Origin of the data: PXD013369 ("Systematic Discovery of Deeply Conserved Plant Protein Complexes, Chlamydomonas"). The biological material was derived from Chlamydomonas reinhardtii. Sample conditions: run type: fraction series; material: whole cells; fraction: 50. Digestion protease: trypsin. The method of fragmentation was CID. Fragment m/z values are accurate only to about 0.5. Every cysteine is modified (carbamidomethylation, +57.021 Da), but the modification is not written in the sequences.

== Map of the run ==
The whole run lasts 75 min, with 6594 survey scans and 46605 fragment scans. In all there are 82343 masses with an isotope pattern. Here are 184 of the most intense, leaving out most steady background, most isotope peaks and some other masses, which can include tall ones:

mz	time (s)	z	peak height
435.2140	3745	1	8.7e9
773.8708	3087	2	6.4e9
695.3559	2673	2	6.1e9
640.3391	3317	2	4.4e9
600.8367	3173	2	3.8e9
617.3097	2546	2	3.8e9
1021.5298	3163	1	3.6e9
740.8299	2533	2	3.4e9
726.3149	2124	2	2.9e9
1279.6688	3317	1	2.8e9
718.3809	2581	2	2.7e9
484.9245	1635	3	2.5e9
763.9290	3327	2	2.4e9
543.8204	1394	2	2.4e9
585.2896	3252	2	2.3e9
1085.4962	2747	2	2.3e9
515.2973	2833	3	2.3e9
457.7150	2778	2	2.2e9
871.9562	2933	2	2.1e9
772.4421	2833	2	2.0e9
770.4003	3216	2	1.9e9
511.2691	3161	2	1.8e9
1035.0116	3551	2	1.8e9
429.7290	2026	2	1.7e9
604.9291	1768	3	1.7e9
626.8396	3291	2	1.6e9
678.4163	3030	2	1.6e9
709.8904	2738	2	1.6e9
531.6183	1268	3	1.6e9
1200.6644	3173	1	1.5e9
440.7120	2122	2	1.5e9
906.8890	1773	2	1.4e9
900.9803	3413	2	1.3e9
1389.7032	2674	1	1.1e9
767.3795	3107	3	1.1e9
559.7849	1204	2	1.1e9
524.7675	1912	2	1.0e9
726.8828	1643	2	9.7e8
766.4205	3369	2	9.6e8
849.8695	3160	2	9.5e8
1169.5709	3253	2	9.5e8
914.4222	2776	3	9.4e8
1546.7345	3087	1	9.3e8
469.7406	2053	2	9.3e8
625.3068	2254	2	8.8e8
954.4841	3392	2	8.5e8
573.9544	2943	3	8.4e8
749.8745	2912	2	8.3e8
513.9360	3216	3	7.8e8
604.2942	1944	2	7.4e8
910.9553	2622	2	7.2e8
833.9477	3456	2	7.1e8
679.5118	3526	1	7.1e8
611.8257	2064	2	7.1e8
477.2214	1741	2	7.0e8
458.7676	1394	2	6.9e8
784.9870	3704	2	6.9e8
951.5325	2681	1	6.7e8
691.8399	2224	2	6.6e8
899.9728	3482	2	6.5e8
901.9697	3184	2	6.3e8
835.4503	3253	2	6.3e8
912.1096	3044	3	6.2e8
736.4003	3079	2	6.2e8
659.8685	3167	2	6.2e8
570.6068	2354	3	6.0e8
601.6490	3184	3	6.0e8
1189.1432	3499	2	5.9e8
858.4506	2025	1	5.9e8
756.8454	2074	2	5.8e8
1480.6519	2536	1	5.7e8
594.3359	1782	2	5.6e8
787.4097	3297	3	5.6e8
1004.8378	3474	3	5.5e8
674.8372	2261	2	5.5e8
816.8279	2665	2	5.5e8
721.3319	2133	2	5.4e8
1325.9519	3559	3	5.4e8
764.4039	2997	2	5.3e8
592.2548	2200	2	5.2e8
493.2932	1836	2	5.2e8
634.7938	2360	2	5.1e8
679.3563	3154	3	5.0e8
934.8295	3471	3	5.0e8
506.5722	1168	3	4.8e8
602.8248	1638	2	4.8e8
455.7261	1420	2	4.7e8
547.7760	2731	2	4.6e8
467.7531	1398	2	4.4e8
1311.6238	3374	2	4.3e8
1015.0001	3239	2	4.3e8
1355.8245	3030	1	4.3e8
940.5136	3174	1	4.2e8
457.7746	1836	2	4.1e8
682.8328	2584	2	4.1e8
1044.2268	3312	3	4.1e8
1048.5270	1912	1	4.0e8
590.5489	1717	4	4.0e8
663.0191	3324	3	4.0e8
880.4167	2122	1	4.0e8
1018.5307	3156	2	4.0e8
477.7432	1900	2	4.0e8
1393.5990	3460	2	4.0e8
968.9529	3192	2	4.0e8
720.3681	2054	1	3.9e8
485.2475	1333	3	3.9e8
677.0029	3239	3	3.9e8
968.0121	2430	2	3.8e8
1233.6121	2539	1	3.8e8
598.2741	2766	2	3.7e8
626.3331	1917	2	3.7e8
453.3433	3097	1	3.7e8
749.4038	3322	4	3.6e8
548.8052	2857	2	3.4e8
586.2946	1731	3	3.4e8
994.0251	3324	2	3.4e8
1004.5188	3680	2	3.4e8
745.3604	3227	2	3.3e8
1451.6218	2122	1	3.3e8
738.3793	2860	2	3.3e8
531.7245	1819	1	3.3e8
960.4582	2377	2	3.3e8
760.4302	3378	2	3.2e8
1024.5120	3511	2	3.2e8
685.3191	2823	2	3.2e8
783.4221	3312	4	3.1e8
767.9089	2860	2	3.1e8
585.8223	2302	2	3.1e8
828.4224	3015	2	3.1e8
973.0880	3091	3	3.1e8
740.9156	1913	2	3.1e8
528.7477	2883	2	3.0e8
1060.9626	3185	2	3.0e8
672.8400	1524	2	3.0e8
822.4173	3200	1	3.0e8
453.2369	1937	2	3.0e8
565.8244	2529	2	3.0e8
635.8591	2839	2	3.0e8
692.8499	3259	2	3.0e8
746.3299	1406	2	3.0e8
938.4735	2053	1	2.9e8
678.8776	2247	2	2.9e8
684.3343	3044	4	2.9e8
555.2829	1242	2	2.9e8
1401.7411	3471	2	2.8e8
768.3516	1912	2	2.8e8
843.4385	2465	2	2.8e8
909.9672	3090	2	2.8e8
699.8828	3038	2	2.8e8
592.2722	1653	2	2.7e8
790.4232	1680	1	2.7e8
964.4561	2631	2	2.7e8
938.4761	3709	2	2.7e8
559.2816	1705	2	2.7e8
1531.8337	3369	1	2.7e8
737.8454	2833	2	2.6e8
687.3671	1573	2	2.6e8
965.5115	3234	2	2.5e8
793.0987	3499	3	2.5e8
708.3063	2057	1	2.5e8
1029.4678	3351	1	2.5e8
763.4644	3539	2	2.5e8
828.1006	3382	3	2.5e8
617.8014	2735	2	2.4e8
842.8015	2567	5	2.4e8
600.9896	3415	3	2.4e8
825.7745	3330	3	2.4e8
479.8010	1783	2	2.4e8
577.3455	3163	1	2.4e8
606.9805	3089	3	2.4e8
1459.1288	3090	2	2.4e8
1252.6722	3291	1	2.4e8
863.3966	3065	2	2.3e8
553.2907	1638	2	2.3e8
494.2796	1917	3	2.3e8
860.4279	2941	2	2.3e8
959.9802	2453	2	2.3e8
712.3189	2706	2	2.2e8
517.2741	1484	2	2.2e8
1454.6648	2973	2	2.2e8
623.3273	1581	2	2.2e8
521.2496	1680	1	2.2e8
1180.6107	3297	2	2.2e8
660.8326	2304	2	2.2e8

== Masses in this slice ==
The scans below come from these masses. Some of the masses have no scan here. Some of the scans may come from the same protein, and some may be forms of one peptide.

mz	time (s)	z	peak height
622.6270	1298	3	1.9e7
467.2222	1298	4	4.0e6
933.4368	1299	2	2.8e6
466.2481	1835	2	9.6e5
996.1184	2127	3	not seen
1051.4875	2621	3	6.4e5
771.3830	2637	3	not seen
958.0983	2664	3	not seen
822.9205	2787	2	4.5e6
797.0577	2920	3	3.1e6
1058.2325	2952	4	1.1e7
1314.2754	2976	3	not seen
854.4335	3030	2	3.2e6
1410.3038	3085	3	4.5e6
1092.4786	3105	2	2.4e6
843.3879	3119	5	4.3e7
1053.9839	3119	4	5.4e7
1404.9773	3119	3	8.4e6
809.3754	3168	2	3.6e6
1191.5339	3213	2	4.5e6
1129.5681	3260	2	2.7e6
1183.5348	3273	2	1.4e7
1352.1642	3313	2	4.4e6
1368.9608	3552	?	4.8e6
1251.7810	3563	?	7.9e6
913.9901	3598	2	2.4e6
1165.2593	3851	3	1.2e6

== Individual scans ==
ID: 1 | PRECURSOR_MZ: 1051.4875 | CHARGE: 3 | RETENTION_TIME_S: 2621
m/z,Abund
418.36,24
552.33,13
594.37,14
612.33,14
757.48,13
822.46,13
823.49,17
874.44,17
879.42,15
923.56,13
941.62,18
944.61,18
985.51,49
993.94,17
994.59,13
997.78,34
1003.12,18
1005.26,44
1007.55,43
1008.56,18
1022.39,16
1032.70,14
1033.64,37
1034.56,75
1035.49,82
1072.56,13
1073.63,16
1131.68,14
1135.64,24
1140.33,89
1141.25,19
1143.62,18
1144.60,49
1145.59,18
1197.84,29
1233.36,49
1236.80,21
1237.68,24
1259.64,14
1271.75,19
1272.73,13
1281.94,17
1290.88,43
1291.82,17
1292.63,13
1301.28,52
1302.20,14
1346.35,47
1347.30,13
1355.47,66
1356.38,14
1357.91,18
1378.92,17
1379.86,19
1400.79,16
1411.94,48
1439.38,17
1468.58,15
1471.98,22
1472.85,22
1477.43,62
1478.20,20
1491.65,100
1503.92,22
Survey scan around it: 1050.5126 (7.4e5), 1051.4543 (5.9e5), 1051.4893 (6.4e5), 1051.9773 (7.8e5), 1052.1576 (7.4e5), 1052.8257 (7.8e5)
First choice: AQMIEDADGLDKVEHLQDHPNEDLYEK - 0.99
From: Importin subunit alpha (CHLRE_04g215850v5, A8J9Q1)
Annotation: y4 at 552.33, y8 at 1007.55, y9 +H at 1144.60, y10 +D at 1259.64, y16²⁺ at 997.78, y19²⁺ +GLD at 1140.33, y20²⁺ +D at 1197.84, y21²⁺ +A at 1233.36, y22²⁺ +D at 1290.88, y23²⁺ +E at 1355.47, y24²⁺ +I at 1411.94, y24³⁺ at 941.62, y25²⁺ +M at 1477.43, y25³⁺ at 985.51, b8 at 874.44, b18²⁺ at 1005.26, b19²⁺ +H at 1073.63, b23²⁺ at 1301.28, b24²⁺ +L at 1357.91, b25²⁺ +Y at 1439.38, b26²⁺ +E at 1503.92, b26³⁺ at 1003.12, y8 M+1 at 1008.56, y9 M+1 at 1145.59

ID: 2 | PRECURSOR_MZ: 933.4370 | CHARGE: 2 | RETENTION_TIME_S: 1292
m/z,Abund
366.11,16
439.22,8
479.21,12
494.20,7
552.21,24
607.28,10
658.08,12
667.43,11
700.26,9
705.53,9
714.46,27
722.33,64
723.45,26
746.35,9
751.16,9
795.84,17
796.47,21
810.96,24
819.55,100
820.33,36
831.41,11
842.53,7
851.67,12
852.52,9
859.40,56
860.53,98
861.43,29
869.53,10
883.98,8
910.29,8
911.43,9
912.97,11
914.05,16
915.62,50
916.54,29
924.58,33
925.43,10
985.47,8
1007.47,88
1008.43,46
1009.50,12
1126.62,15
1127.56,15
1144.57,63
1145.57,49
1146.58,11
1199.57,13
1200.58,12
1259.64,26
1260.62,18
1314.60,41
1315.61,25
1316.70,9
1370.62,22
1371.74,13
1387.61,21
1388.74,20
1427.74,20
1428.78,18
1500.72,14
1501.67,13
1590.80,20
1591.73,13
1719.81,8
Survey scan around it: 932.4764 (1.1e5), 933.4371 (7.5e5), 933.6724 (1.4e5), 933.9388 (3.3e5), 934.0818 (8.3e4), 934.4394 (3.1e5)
Compared with scan 1, the neutral mass is about 1286.58 Da lighter. The peaks in common include scan 1's y4, y8, y9 and y10. Shifted by that mass, divided by the ion's charge: scan 1's b24²⁺ to 714.46 (b12²⁺ here), b25²⁺ to 795.84 (b13²⁺ here), b26²⁺ to 860.53 (b14²⁺ here).
First choice: VEHLQDHPNEDLYEK - 0.99
From: Importin subunit alpha (CHLRE_04g215850v5, A8J9Q1)
Annotation: y3 +YEK at 439.22, y4 +L at 552.21, y5 +D at 667.43, y6 +E at 796.47, y7 +N at 910.29, y8 +P at 1007.47, y9 +H at 1144.57, y10 +D at 1259.64, y11 +Q at 1387.61, y12 +L at 1500.72, y12²⁺ at 751.16, y13²⁺ +H at 819.55, y14²⁺ +E at 883.98, b3 +VEH at 366.11, b4 +L at 479.21, b5 +Q at 607.28, b6 +D at 722.33, b7 +H at 859.40, b10 +PNE at 1199.57, b11 +D at 1314.60, b12 +L at 1427.74, b12²⁺ at 714.46, b13 +Y at 1590.80, b13²⁺ at 795.84, b14 +E at 1719.81, b14²⁺ at 860.53, y9-H2O at 1126.62, y11-NH3 at 1370.62, b7-NH3 at 842.53, a7 at 831.41, precursor-H2O²⁺ at 924.58, b6 M+1 at 723.45, y8 M+1 at 1008.43, y9 M+1 at 1145.57, b10 M+1 at 1200.58, y10 M+1 at 1260.62, b11 M+1 at 1315.61, y11-NH3 M+1 at 1371.74, y11 M+1 at 1388.74, b12 M+1 at 1428.78, y12 M+1 at 1501.67, b13 M+1 at 1591.73

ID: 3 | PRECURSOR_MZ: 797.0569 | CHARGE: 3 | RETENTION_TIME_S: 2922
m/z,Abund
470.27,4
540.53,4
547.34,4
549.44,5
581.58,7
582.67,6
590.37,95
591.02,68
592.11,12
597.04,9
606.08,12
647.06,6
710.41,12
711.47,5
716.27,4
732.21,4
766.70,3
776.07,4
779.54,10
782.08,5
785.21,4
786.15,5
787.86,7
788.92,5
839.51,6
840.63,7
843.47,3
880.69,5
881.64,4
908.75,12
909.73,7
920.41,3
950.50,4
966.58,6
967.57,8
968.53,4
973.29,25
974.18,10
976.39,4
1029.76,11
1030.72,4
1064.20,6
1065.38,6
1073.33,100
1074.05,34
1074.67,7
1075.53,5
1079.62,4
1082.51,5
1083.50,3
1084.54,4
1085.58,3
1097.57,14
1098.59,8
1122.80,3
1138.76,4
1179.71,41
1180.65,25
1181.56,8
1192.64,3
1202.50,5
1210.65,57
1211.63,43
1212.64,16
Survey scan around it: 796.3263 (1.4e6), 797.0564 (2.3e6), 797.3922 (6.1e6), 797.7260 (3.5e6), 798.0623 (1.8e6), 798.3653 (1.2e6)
First choice: LMSIESEHLGIPDQEYSAEIK - 0.99
From: DNA sliding clamp PCNA (CHLRE_12g515850v5, A8JHX0)
Annotation: y5 at 547.34, y6 +Y at 710.41, y7 +E at 839.51, y8 +Q at 967.57, y9 +D at 1082.51, y10 +P at 1179.71, y10²⁺ at 590.37, y16²⁺ at 908.75, y17²⁺ +E at 973.29, y18²⁺ +I at 1029.76, y19²⁺ +S at 1073.33, y20²⁺ +M at 1138.76, b10 at 1097.57, b10²⁺ at 549.44, b11 +I at 1210.65, b14²⁺ +PDQ at 776.07, b15²⁺ +E at 840.63, y8-NH3 at 950.50, b11-H2O at 1192.64, b11-H2O²⁺ at 597.04, b11²⁺ or y16³⁺ at 606.08, y6 M+1 at 711.47, y8 M+1 at 968.53, y9 M+1 at 1083.50, b10 M+1 at 1098.59, y10 M+1 at 1180.65, b11 M+1 at 1211.63

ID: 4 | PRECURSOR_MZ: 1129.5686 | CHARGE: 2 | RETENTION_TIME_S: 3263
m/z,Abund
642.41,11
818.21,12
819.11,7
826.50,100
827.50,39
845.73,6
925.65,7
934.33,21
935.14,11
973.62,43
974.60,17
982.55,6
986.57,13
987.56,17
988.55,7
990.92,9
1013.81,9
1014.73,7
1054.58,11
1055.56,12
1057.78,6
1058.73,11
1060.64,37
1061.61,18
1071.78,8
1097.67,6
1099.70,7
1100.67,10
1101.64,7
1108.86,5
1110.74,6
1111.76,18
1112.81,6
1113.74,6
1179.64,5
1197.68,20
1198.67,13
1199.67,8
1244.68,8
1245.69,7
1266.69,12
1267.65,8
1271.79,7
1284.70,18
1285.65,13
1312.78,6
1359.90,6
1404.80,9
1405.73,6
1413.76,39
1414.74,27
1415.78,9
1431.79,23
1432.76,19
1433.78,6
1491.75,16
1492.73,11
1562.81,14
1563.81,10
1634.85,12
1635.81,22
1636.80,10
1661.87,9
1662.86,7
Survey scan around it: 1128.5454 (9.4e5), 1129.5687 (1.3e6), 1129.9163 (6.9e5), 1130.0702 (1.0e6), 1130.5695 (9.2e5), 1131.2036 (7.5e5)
First choice: AAPADAVVASCLASFPSPEGLAR as its M+1 isotope - 0.90
From: Uncharacterized protein (CHLRE_07g347150v5, A0A2K3DL15)
Annotation: y6 at 642.41, y8 +PS at 826.50, y9 +F at 973.62, y10 +S at 1060.64, y12 +LA at 1244.68, y13 +C at 1404.80, y14 +S at 1491.75, y15 +A at 1562.81, y16 +V at 1661.87, b13 at 1197.68, b14 +S at 1284.70, b15 +F at 1431.79, b13-H2O at 1179.64, b14-H2O at 1266.69, b15-H2O at 1413.76, y8 M+1 at 827.50, y9 M+1 at 974.60, y10 M+1 at 1061.61, b13 M+1 at 1198.67, y12 M+1 at 1245.69, b14-H2O M+1 at 1267.65, b14 M+1 at 1285.65, y13 M+1 at 1405.73, b15-H2O M+1 at 1414.74, b15 M+1 at 1432.76, y14 M+1 at 1492.73, y15 M+1 at 1563.81, y16 M+1 at 1662.86

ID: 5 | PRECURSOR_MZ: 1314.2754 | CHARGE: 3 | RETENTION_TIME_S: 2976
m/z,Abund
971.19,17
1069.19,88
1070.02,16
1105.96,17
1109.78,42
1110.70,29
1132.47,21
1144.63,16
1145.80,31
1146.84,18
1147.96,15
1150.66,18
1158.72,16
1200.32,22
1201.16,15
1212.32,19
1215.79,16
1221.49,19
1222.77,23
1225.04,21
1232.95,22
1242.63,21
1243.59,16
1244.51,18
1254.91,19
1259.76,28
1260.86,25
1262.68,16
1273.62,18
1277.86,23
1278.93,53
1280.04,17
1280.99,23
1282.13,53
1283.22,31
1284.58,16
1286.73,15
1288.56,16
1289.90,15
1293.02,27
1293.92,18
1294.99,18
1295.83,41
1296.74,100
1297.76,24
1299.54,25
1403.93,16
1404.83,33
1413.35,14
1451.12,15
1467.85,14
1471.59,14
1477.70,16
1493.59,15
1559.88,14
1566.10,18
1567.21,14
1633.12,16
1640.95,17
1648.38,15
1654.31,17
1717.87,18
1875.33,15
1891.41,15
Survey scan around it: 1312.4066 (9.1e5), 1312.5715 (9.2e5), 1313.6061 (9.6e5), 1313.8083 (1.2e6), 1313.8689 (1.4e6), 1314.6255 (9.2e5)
First choice: no peptide assigned

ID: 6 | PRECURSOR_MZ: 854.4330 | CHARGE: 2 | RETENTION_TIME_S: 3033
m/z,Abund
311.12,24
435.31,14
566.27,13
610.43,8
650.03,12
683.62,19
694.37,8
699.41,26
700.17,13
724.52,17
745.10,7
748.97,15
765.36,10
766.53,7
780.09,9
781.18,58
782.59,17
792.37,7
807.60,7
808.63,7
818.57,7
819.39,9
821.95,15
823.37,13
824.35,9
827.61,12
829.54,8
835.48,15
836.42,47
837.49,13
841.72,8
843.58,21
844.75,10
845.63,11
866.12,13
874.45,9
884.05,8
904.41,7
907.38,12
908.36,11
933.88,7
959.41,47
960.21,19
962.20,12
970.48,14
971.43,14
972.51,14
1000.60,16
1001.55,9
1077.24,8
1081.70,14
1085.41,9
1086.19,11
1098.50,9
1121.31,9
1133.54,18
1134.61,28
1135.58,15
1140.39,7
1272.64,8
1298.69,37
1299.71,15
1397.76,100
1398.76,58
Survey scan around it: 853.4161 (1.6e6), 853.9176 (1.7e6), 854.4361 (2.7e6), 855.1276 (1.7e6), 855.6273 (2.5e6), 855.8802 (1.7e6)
First choice: LAQALLSSTHEFVYE - 0.90
From: Uncharacterized protein (CHLRE_07g347150v5, A0A2K3DL15)
Annotation: y2 +YE at 311.12, y6 at 823.37, y9 +SST at 1098.50, b6 at 610.43, b12 at 1298.69, b12²⁺ at 650.03, b13 +V at 1397.76, b14²⁺ +Y at 781.18, b11-H2O at 1133.54, b11-NH3 at 1134.61, precursor-H2O²⁺ at 845.63, b11-NH3 M+1 at 1135.58, b12 M+1 at 1299.71, b13 M+1 at 1398.76

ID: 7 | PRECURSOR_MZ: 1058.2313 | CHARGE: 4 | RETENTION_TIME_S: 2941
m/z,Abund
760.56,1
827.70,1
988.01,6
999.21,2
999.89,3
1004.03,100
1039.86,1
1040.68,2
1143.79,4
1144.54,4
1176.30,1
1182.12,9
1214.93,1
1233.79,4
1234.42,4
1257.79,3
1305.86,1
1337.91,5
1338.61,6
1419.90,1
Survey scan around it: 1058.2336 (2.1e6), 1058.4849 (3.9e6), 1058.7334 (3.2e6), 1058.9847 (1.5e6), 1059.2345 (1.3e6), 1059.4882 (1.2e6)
First choice: SMPGSAGVNPYAQM[+15.9949]IEDADGLDKVEHLQDHPNEDLYEK as its M+1 isotope - 0.35
From: Importin subunit alpha (CHLRE_04g215850v5, A8J9Q1), if the peptide is right
Annotation: y29³⁺ at 1143.79, y36³⁺ at 1337.91, b20²⁺ at 1004.03

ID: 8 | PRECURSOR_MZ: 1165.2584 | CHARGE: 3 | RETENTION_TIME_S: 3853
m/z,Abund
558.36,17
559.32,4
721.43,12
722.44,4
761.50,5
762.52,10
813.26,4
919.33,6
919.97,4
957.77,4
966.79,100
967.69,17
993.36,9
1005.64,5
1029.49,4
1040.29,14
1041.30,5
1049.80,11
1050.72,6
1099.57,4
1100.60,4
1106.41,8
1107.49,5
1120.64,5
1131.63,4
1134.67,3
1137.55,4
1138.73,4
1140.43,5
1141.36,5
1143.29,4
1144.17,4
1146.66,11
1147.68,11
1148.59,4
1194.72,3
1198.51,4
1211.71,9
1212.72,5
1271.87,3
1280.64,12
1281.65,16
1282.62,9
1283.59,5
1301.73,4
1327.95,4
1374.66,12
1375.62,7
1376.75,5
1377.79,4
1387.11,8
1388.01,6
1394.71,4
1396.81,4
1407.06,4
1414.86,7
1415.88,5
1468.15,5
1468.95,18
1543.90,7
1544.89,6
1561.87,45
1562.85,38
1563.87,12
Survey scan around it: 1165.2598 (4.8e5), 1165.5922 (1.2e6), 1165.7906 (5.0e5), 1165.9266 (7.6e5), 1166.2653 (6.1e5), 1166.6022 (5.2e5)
First choice: VLSQGLLQLFDSLFPPLASGAGSGGGCAAYPNTAR as its M+1 isotope - 0.90
From: Uncharacterized protein (CHLRE_02g118650v5, A0A2K3E3H8)
Annotation: y5 at 558.36, y6 +Y at 721.43, y11 at 1137.55, y12 +G at 1194.72, y13 +S at 1281.65, y21²⁺ at 966.79, y22²⁺ +F at 1040.29, b12 at 1301.73, b13 +L at 1414.86, b14 +F at 1561.87, b13-H2O at 1396.81, b14-H2O at 1543.90, y5 M+1 at 559.32, y6 M+1 at 722.44, y13 M+1 at 1282.62, b13 M+1 at 1415.88, b14 M+1 at 1562.85

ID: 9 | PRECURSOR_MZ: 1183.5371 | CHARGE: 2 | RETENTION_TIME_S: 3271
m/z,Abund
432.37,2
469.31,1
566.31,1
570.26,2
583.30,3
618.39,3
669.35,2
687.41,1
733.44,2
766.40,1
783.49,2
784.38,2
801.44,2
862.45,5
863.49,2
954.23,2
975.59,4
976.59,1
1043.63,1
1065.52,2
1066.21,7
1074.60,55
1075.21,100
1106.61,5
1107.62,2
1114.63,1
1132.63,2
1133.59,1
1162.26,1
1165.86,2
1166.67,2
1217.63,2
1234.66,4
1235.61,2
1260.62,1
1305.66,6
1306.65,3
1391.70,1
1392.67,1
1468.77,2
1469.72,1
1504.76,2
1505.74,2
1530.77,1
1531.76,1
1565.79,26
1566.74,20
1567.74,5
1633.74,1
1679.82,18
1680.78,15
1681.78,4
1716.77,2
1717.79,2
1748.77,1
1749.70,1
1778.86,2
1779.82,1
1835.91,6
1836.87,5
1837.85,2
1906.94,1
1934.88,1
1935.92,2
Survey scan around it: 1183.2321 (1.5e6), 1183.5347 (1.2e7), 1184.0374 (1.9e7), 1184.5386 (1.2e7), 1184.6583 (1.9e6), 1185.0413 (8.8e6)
First choice: SMPGSAGVNPYAQMIEDADGLDK - 0.99
From: Importin subunit alpha (CHLRE_04g215850v5, A8J9Q1)
Annotation: y4 at 432.37, y6 +AD at 618.39, y7 +D at 733.44, y8 +E at 862.45, y9 +I at 975.59, y10 +M at 1106.61, y11 +Q at 1234.66, y12 +A at 1305.66, y14 +PY at 1565.79, y15 +N at 1679.82, y17 +GV at 1835.91, y21²⁺ at 1074.60, b9 at 801.44, b12 +PYA at 1132.63, b13 +Q at 1260.62, b14 +M at 1391.70, b15 +I at 1504.76, b19 at 1934.88, y11-NH3 at 1217.63, y21-H2O²⁺ at 1065.52, b8-H2O at 669.35, b9-NH3 at 784.38, y8 M+1 at 863.49, y9 M+1 at 976.59, y10 M+1 at 1107.62, b12 M+1 at 1133.59, y11 M+1 at 1235.61, y12 M+1 at 1306.65, b14 M+1 at 1392.67, b15 M+1 at 1505.74, y14 M+1 at 1566.74, y15 M+1 at 1680.78, y17 M+1 at 1836.87, b19 M+1 at 1935.92

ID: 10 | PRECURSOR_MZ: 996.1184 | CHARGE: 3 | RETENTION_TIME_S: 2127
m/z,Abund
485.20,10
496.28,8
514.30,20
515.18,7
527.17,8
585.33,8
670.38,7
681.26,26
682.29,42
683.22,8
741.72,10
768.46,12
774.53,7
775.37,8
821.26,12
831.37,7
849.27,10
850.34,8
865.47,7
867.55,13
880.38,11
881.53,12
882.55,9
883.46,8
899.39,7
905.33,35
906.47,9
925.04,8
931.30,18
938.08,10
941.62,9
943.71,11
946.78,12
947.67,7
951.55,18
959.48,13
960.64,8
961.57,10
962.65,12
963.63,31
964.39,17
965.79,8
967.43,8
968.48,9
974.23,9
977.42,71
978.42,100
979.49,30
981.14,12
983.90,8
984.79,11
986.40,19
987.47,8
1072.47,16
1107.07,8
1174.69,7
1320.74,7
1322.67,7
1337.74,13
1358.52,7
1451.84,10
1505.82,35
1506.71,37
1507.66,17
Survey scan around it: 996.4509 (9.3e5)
First choice: no confident match

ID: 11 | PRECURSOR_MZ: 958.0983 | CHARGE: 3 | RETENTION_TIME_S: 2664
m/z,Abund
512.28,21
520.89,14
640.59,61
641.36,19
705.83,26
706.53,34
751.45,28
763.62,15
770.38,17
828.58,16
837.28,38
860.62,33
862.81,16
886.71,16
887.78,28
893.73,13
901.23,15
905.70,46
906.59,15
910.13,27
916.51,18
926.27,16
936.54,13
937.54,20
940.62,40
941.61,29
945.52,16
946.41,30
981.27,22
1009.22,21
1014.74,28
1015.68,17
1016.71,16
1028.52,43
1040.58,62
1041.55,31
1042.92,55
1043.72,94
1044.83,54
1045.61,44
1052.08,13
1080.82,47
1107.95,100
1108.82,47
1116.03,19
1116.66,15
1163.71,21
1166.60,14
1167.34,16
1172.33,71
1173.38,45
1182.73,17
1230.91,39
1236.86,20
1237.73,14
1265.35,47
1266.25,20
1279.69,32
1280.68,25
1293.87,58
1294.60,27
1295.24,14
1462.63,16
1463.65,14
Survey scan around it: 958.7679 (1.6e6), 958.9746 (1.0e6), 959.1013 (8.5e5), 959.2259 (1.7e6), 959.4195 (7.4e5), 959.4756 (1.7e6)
First choice: GTGAGGEEEGGANLFDMPAAPSHEVASTGR - 0.90
From: CID domain-containing protein (CHLRE_01g015050v5, A0A2K3E5P2)
Annotation: y10 at 1040.58, y10²⁺ at 520.89, y13 +PAA at 1279.69, y13²⁺ at 640.59, y14²⁺ +M at 705.83, y15²⁺ +D at 763.62, y16²⁺ +F at 837.28, y17²⁺ +L at 893.73, y20²⁺ +GAN at 1014.74, y21²⁺ +G at 1042.92, y22²⁺ +E at 1107.95, y23²⁺ +E at 1172.33, y24²⁺ +E at 1236.86, y25²⁺ +G at 1265.35, y26²⁺ +G at 1293.87, y27³⁺ +A at 886.71, y28³⁺ +G at 905.70, b16 at 1462.63, b22²⁺ at 1009.22, b7-H2O at 512.28, b9-H2O at 770.38, y12 or b25-H2O²⁺ at 1182.73, y10 M+1 at 1041.55, y13 M+1 at 1280.68, b16 M+1 at 1463.65

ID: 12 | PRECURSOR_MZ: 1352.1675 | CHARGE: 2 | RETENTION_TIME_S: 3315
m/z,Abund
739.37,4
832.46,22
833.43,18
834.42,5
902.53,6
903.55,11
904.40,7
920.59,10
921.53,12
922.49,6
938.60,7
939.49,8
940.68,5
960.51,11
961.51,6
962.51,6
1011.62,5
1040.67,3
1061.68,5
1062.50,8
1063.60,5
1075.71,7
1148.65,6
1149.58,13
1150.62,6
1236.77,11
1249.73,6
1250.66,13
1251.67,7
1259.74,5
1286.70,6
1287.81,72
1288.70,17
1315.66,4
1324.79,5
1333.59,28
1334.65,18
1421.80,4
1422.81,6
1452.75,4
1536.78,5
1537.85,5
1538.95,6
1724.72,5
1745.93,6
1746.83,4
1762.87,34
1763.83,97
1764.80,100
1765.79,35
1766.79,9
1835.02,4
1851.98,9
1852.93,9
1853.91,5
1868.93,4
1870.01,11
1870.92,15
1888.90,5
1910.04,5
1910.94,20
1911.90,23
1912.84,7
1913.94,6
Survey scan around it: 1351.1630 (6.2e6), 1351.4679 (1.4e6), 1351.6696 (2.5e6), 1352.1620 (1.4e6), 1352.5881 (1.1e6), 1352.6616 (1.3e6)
First choice: no confident match

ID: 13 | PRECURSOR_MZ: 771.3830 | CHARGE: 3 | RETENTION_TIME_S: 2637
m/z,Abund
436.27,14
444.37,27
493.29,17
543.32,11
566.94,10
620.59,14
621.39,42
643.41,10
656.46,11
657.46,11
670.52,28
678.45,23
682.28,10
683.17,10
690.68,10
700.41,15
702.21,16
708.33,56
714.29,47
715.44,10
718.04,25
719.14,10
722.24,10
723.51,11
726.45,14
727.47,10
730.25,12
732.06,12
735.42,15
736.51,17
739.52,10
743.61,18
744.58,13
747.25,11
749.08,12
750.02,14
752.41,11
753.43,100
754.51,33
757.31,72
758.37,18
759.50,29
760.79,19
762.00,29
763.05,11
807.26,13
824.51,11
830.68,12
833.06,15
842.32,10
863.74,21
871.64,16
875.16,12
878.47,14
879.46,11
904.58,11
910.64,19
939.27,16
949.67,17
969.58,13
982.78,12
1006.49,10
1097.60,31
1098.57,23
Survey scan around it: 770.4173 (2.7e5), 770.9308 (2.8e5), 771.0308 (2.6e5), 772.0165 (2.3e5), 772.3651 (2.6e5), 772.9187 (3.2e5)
First choice: TAPPAAAGAAATAAAAAGAAEGGAGSSSR - 0.90
From: Protein kintoun (pf13, B5BUZ8)
Annotation: y4 at 436.27, y5 +G at 493.29, y7 +GA at 621.39, y8 +G at 678.45, y9 +E at 807.26, y10 +A at 878.47, y11 +A at 949.67, y12 +G at 1006.49, y18²⁺ at 732.06, b9 at 708.33, b19²⁺ at 718.04, b20²⁺ +A at 753.43, b23²⁺ +EGG at 875.16, b24²⁺ +A at 910.64, b25²⁺ +G at 939.27, b26²⁺ +S at 982.78

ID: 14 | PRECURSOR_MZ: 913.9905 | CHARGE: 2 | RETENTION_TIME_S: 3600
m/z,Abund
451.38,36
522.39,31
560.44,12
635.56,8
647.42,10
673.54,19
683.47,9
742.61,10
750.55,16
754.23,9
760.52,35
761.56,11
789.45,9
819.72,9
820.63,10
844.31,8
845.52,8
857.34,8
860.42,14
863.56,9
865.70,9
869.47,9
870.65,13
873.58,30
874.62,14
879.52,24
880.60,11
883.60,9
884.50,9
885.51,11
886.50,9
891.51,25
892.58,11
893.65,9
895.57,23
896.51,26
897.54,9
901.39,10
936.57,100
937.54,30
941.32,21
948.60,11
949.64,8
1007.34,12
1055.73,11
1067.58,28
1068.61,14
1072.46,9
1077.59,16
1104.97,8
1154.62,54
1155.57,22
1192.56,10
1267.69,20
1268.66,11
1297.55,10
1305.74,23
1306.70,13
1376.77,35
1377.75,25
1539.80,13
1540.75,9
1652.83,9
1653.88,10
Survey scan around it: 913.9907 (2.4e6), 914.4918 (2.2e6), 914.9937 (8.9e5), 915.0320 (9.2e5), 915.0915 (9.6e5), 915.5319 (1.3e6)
First choice: ALVYLLSMGEDIAYLR - 0.99
From: Uncharacterized protein (CHLRE_07g347150v5, A0A2K3DL15)
Annotation: y3 +YLR at 451.38, y4 +A at 522.39, y5 +I at 635.56, y6 +D at 750.55, y7 +E at 879.52, y8 +G at 936.57, y9 +M at 1067.58, y10 +S at 1154.62, y11 +L at 1267.69, b5 at 560.44, b6 +L at 673.54, b7 +S at 760.52, b8 +M at 891.51, b9 +G at 948.60, b10 +E at 1077.59, b11 +D at 1192.56, b12 +I at 1305.74, b13 +A at 1376.77, b14 +Y at 1539.80, b15 +L at 1652.83, b7-H2O at 742.61, b8-H2O at 873.58, a8 at 863.56, b7 M+1 at 761.56, b8-H2O M+1 at 874.62, y7 M+1 at 880.60, b8 M+1 at 892.58, y8 M+1 at 937.54, y9 M+1 at 1068.61, y10 M+1 at 1155.57, y11 M+1 at 1268.66, b12 M+1 at 1306.70, b13 M+1 at 1377.75, b14 M+1 at 1540.75, b15 M+1 at 1653.88

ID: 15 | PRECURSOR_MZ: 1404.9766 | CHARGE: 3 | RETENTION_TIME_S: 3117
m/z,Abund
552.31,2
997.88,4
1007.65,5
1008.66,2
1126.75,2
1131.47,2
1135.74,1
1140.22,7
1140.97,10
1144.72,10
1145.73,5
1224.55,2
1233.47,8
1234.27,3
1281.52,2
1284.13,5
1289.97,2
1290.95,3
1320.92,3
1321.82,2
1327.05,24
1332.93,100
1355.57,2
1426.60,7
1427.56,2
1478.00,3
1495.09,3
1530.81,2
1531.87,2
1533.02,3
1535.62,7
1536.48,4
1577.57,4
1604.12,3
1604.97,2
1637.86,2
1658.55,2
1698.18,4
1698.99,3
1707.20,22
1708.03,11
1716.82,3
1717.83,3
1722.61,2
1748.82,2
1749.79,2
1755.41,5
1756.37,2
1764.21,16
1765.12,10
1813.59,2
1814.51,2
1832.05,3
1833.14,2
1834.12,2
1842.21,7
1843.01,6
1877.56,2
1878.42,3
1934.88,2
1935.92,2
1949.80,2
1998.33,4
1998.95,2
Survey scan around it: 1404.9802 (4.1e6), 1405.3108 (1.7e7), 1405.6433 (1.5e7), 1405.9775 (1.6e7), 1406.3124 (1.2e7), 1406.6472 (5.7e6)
Compared with scan 1, the neutral mass is about 1060.47 Da heavier. Shared peaks include that scan's y4, y8 and y9. Moved by the same mass: that scan's b8 to 1934.88 (b19 here).
First choice: SMPGSAGVNPYAQMIEDADGLDKVEHLQDHPNEDLYEK - 0.98
From: Importin subunit alpha (CHLRE_04g215850v5, A8J9Q1)
Annotation: y4 at 552.31, y8 at 1007.65, y9 +H at 1144.72, y29²⁺ at 1707.20, y30²⁺ +N at 1764.21, y31²⁺ +V at 1813.59, b19 at 1934.88, b28²⁺ at 1478.00, y8 M+1 at 1008.66, y9 M+1 at 1145.73, b19 M+1 at 1935.92

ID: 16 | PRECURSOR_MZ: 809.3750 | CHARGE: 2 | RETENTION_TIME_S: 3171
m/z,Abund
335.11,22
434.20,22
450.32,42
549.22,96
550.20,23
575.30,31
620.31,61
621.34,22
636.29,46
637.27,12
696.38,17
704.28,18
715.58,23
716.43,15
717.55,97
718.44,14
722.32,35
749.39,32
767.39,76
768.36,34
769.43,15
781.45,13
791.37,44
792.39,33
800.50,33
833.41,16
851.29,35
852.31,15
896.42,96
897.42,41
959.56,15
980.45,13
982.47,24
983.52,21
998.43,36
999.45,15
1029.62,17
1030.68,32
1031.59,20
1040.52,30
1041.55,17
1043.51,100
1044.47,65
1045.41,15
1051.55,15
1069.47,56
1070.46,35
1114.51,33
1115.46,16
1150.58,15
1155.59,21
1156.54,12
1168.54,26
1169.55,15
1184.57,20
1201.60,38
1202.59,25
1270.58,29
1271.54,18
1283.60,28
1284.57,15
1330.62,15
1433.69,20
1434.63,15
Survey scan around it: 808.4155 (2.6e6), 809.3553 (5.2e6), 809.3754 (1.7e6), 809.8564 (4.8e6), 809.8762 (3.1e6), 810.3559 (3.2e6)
First choice: ALYDDGSFLWSESK - 0.99
From: Fibronectin type-III domain-containing protein (CHLRE_08g383101v5, A0A2K3DI75)
Annotation: y4 at 450.32, y5 +W at 636.29, y6 +L at 749.39, y7 +F at 896.42, y8 +S at 983.52, y9 +G at 1040.52, y10 +D at 1155.59, y11 +D at 1270.58, y12 +Y at 1433.69, y12²⁺ at 717.55, b7 at 722.32, b9 +FL at 982.47, b10 +W at 1168.54, b7-H2O at 704.28, b10-H2O at 1150.58, precursor-H2O²⁺ at 800.50, y5 M+1 at 637.27, y7 M+1 at 897.42, y9 M+1 at 1041.55, y10 M+1 at 1156.54, b10 M+1 at 1169.55, y11 M+1 at 1271.54, y12 M+1 at 1434.63

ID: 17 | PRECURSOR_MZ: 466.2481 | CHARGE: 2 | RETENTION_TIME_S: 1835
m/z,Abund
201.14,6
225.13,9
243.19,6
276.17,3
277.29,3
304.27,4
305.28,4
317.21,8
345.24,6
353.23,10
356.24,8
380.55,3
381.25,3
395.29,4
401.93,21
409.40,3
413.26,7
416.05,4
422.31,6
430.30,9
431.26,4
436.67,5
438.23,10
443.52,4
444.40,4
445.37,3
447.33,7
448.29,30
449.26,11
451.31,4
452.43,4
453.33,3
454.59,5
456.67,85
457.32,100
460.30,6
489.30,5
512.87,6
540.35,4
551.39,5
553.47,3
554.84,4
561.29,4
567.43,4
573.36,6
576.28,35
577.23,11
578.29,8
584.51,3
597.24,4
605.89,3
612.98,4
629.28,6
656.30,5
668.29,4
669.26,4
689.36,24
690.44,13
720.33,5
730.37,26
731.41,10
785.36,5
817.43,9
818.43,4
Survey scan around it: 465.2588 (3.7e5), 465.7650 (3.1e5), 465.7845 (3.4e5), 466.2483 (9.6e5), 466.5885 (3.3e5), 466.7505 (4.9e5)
First choice: [+42.0106]-SLLYHEK - 0.99
From: Ataxin-3 homolog (CHLRE_11g475450v5, A0A2K3D8A4)
Annotation: y2 +EK at 276.17, y3 +H at 413.26, y4 +Y at 576.28, y5 +L at 689.36, y6²⁺ +L at 401.93, b2 +[+42.0106]-SL at 243.19, b3 +L at 356.24, b5 +YH at 656.30, b6 +E at 785.36, y3-H2O at 395.29, b2-H2O at 225.13, precursor-H2O²⁺ at 457.32, y4 M+1 at 577.23, y5 M+1 at 690.44

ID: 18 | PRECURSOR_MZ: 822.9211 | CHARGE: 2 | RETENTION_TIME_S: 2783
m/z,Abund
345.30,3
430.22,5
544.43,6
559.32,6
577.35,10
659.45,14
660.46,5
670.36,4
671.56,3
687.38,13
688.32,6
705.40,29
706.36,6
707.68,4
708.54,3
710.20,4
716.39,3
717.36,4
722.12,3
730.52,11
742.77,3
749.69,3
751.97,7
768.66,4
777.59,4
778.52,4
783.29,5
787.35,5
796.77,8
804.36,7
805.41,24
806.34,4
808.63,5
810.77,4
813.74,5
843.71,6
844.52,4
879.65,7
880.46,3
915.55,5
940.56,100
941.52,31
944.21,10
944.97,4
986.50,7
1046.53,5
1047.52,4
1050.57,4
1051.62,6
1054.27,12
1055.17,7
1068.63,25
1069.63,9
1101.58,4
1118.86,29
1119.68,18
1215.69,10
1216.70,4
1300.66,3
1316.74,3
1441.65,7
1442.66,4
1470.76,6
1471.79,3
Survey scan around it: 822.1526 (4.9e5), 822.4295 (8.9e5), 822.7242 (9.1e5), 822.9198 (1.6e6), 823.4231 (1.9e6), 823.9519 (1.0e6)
First choice: AAADTFQPLADAQGIR - 0.99
From: Uncharacterized protein (CHLRE_02g118650v5, A0A2K3E3H8)
Annotation: y3 +GIR at 345.30, y5 +AQ at 544.43, y6 +D at 659.45, y7 +A at 730.52, y9 +PL at 940.56, y10 +Q at 1068.63, y11 +F at 1215.69, y12 +T at 1316.74, y13²⁺ +D at 716.39, y14²⁺ +A at 751.97, b5 at 430.22, b6 +F at 577.35, b7 +Q at 705.40, b9 +PL at 915.55, b10 +A at 986.50, b11 +D at 1101.58, b13 +AQ at 1300.66, b15 +GI at 1470.76, y10-H2O at 1050.57, y10-NH3 at 1051.62, b6-H2O at 559.32, b7-H2O at 687.38, y6 M+1 at 660.46, b7 M+1 at 706.36, y9 M+1 at 941.52, y10 M+1 at 1069.63, y11 M+1 at 1216.70, b15 M+1 at 1471.79

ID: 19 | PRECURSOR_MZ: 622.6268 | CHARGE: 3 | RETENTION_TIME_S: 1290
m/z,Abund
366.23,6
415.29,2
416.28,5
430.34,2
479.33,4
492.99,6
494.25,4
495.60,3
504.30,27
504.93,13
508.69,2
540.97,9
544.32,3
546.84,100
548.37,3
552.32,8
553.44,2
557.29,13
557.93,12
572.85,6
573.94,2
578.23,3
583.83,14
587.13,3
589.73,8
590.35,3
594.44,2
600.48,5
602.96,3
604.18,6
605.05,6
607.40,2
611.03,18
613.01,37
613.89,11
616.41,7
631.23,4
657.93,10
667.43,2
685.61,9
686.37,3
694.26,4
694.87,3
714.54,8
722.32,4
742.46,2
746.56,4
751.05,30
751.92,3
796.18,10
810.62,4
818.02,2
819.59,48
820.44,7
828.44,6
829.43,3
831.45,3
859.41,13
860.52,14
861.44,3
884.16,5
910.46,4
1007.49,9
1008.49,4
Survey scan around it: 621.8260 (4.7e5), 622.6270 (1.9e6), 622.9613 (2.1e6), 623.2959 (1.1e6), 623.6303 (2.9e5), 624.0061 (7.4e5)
The same neutral mass as scan 2, in a different charge state and at about the same time. Recurring here: scan 2's b7, b14²⁺, y4, y5, y7, y8, y12²⁺ and y13²⁺.
First choice: VEHLQDHPNEDLYEK - 0.99
From: Importin subunit alpha (CHLRE_04g215850v5, A8J9Q1)
Annotation: y4 at 552.32, y5 +D at 667.43, y7 +NE at 910.46, y8 +P at 1007.49, y8²⁺ at 504.30, y9²⁺ +H at 572.85, y12²⁺ +LQD at 751.05, y13²⁺ +H at 819.59, y13³⁺ at 546.84, y14³⁺ +E at 589.73, b3 +VEH at 366.23, b4 +L at 479.33, b5 +Q at 607.40, b6 +D at 722.32, b7 +H at 859.41, b11²⁺ at 657.93, b14²⁺ +LYE at 860.52, y6 or b13²⁺ at 796.18, y4 M+1 at 553.44, y8 M+1 at 1008.49

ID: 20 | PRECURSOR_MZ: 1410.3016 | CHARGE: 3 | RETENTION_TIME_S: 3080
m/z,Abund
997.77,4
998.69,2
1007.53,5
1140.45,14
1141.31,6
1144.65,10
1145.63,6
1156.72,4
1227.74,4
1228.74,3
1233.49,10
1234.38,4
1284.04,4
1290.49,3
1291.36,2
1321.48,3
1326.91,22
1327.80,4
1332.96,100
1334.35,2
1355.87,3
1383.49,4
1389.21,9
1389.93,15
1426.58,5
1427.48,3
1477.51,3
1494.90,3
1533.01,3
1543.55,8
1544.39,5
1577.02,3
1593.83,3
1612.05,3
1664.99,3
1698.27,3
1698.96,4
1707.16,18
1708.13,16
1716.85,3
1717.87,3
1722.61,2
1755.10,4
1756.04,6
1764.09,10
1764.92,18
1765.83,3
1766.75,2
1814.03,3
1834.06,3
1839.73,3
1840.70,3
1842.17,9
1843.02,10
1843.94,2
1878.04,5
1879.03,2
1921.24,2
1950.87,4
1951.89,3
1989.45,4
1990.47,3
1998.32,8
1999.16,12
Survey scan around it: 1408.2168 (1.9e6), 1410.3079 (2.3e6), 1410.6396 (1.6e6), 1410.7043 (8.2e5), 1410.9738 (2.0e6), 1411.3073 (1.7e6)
Relative to scan 15, this peptide measures about 15.97 Da heavier. Shared peaks include scan 15's y8, y9, y29²⁺ and y30²⁺. Shifted by that mass: scan 15's b19 to 1950.87.
First choice: SM[+15.9949]PGSAGVNPYAQMIEDADGLDKVEHLQDHPNEDLYEK - 0.90
From: Importin subunit alpha (CHLRE_04g215850v5, A8J9Q1)
Annotation: y8 at 1007.53, y9 +H at 1144.65, y19²⁺ at 1140.45, y21²⁺ +AD at 1233.49, y27²⁺ at 1577.02, y29²⁺ +PY at 1707.16, y30²⁺ +N at 1764.09, y32²⁺ +GV at 1842.17, y34²⁺ +SA at 1921.24, y36²⁺ +PG at 1998.32, b17 at 1764.92, b19 +AD at 1950.87, b29²⁺ at 1543.55, b30²⁺ +H at 1612.05, y9 M+1 at 1145.63, b17 M+1 at 1765.83, b19 M+1 at 1951.89

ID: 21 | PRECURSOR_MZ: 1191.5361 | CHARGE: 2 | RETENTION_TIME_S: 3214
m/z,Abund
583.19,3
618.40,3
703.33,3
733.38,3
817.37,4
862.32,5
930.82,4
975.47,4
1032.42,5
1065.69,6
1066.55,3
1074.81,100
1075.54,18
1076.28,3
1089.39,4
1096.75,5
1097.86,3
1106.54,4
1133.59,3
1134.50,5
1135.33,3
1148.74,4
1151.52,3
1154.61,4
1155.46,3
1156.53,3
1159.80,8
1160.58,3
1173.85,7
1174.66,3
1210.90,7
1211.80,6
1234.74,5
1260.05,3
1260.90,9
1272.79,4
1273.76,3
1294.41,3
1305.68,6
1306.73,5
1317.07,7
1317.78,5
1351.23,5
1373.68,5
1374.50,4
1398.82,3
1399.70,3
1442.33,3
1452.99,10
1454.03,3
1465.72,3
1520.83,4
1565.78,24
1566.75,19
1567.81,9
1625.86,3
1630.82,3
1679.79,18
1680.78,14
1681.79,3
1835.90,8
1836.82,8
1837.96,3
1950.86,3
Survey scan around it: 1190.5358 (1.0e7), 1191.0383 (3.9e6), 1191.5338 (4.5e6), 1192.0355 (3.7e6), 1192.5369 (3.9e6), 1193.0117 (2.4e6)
Compared with scan 9, this peptide measures about 16.00 Da heavier. Recurring here: that scan's y8, y9, y10, y11, y12, y14, y15 and y21²⁺. Moved by the same mass: that scan's b9 to 817.37, b15 to 1520.83, b19 to 1950.86.
First choice: SM[+15.9949]PGSAGVNPYAQMIEDADGLDK - 0.99
From: Importin subunit alpha (CHLRE_04g215850v5, A8J9Q1)
Annotation: y6 at 618.40, y7 +D at 733.38, y8 +E at 862.32, y9 +I at 975.47, y10 +M at 1106.54, y11 +Q at 1234.74, y12 +A at 1305.68, y14 +PY at 1565.78, y15 +N at 1679.79, y21²⁺ at 1074.81, b8 at 703.33, b9 +N at 817.37, b15 at 1520.83, b19 at 1950.86, y12 M+1 at 1306.73, y14 M+1 at 1566.75, y15 M+1 at 1680.78

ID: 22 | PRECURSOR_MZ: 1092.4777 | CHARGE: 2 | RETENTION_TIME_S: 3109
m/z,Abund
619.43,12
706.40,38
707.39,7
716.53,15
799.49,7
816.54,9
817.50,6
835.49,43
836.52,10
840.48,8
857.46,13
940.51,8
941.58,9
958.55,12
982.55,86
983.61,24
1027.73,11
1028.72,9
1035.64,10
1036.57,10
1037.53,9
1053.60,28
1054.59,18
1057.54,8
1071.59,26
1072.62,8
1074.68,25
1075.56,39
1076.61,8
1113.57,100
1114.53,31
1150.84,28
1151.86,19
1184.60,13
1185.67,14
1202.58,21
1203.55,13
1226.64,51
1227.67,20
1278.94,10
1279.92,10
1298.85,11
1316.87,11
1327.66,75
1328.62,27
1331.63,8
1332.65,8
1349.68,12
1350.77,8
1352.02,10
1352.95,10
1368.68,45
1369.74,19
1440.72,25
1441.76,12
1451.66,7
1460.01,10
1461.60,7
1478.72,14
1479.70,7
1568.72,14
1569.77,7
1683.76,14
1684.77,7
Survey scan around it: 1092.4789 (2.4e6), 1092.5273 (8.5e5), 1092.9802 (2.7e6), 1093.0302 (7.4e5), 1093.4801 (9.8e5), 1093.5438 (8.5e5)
First choice: AEDNADQLTLMFESSNQDR - 0.99
From: DNA sliding clamp PCNA (CHLRE_12g515850v5, A8JHX0)
Annotation: y5 at 619.43, y6 +S at 706.40, y7 +E at 835.49, y8 +F at 982.55, y9 +M at 1113.57, y10 +L at 1226.64, y11 +T at 1327.66, y12 +L at 1440.72, y13 +Q at 1568.72, y14 +D at 1683.76, b8 at 857.46, b9 +T at 958.55, b10 +L at 1071.59, b11 +M at 1202.58, b12 +F at 1349.68, b13 +E at 1478.72, b8-NH3 at 840.48, b9-H2O at 940.51, b10-H2O at 1053.60, b11-H2O at 1184.60, b11-NH3 at 1185.67, b12-H2O at 1331.63, b12-NH3 at 1332.65, b13-NH3 at 1461.60, y6 M+1 at 707.39, y7 M+1 at 836.52, y8 M+1 at 983.61, b10 M+1 at 1072.62, y9 M+1 at 1114.53, b11 M+1 at 1203.55, y10 M+1 at 1227.67, y11 M+1 at 1328.62, b12 M+1 at 1350.77, y12 M+1 at 1441.76, b13 M+1 at 1479.70, y13 M+1 at 1569.77, y14 M+1 at 1684.77

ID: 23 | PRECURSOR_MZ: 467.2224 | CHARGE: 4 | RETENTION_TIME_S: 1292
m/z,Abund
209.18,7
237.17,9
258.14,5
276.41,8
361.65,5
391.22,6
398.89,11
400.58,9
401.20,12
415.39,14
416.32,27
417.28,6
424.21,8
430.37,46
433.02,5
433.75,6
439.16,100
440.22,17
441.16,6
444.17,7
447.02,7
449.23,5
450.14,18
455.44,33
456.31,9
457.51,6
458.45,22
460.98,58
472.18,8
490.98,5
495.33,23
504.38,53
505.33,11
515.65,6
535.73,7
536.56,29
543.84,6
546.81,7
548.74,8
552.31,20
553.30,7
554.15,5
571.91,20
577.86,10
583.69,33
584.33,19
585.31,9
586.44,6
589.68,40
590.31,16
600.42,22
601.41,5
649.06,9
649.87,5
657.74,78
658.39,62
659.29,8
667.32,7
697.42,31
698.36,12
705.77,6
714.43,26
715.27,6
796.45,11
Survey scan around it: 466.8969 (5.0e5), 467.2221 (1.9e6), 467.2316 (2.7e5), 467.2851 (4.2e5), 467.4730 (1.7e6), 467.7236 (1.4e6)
Same neutral mass as scan 2, in a different charge state and at about the same time. The peaks in common include scan 2's b12²⁺, y3, y4, y5 and y6.
First choice: VEHLQDHPNEDLYEK - 0.99
From: Importin subunit alpha (CHLRE_04g215850v5, A8J9Q1)
Annotation: y3 +YEK at 439.16, y4 +L at 552.31, y5 +D at 667.32, y6 +E at 796.45, y6²⁺ at 398.89, y7²⁺ +N at 455.44, y8²⁺ +P at 504.38, y14³⁺ at 589.68, b7²⁺ at 430.37, b9²⁺ +PN at 535.73, b10²⁺ +E at 600.42, b11²⁺ +D at 657.74, b12²⁺ +L at 714.43, y2-H2O at 258.14, b5-NH3 at 590.31, y3 M+1 at 440.22, y4 M+1 at 553.30

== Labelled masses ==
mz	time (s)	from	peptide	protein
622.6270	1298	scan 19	VEHLQDHPNEDLYEK	Importin subunit alpha (A8J9Q1)
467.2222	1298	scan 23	VEHLQDHPNEDLYEK	Importin subunit alpha (A8J9Q1)
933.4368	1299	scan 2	VEHLQDHPNEDLYEK	Importin subunit alpha (A8J9Q1)
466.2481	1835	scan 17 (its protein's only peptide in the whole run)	[+42.0106]-SLLYHEK	Ataxin-3 homolog (A0A2K3D8A4) (rests on one peptide)
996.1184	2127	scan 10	unassigned	-
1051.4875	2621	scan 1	AQMIEDADGLDKVEHLQDHPNEDLYEK	Importin subunit alpha (A8J9Q1)
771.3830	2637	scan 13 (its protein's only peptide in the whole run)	TAPPAAAGAAATAAAAAGAAEGGAGSSSR	pf13 (rests on one peptide)
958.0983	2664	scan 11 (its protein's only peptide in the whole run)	GTGAGGEEEGGANLFDMPAAPSHEVASTGR	CID domain-containing protein (A0A2K3E5P2) (rests on one peptide)
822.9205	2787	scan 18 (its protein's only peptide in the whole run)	AAADTFQPLADAQGIR	Uncharacterized protein (A0A2K3E3H8) (rests on one peptide)
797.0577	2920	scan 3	LMSIESEHLGIPDQEYSAEIK	DNA sliding clamp PCNA (A8JHX0)
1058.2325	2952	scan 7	SMPGSAGVNPYAQM[+15.9949]IEDADGLDKVEHLQDHPNEDLYEK as its M+1 isotope (only a guess)	Importin subunit alpha (A8J9Q1), if the peptide is right
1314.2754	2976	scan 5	unassigned	-
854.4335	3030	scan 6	LAQALLSSTHEFVYE	Uncharacterized protein (A0A2K3DL15)
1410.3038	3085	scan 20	SM[+15.9949]PGSAGVNPYAQMIEDADGLDKVEHLQDHPNEDLYEK	Importin subunit alpha (A8J9Q1)
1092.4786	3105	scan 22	AEDNADQLTLMFESSNQDR	DNA sliding clamp PCNA (A8JHX0)
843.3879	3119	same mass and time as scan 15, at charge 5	SMPGSAGVNPYAQMIEDADGLDKVEHLQDHPNEDLYEK	Importin subunit alpha (A8J9Q1)
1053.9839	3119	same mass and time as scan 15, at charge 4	SMPGSAGVNPYAQMIEDADGLDKVEHLQDHPNEDLYEK	Importin subunit alpha (A8J9Q1)
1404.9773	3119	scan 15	SMPGSAGVNPYAQMIEDADGLDKVEHLQDHPNEDLYEK	Importin subunit alpha (A8J9Q1)
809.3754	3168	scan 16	ALYDDGSFLWSESK	Fibronectin type-III domain-containing protein (A0A2K3DI75)
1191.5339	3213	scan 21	SM[+15.9949]PGSAGVNPYAQMIEDADGLDK	Importin subunit alpha (A8J9Q1)
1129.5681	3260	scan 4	AAPADAVVASCLASFPSPEGLAR as its M+1 isotope	Uncharacterized protein (A0A2K3DL15)
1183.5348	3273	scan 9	SMPGSAGVNPYAQMIEDADGLDK	Importin subunit alpha (A8J9Q1)
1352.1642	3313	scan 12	unassigned	-
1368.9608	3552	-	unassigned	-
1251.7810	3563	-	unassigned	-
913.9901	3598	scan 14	ALVYLLSMGEDIAYLR	Uncharacterized protein (A0A2K3DL15)
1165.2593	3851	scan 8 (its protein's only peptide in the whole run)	VLSQGLLQLFDSLFPPLASGAGSGGGCAAYPNTAR as its M+1 isotope	Uncharacterized protein (A0A2K3E3H8) (rests on one peptide)

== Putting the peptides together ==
- Scans 1, 2, 9, 15, 19, 20, 21 and 23: 4 peptides of Importin subunit alpha (CHLRE_04g215850v5, A8J9Q1). These scans cover residues 449-486 of its 555 residues. Scan 7 may belong here too.
- Scans 3 and 22: 2 peptides of DNA sliding clamp PCNA (CHLRE_12g515850v5, A8JHX0). These scans cover residues 92-110 and 118-138 of its 268 residues.
- Scans 4, 6 and 14: 3 peptides of Uncharacterized protein (CHLRE_07g347150v5, A0A2K3DL15). These scans cover residues 31-53 and 188-218 of its 218 residues.
- Scans 8 and 18: 2 peptides of Uncharacterized protein (CHLRE_02g118650v5, A0A2K3E3H8). These scans cover residues 1051-1066 and 1111-1145 of its 1384 residues.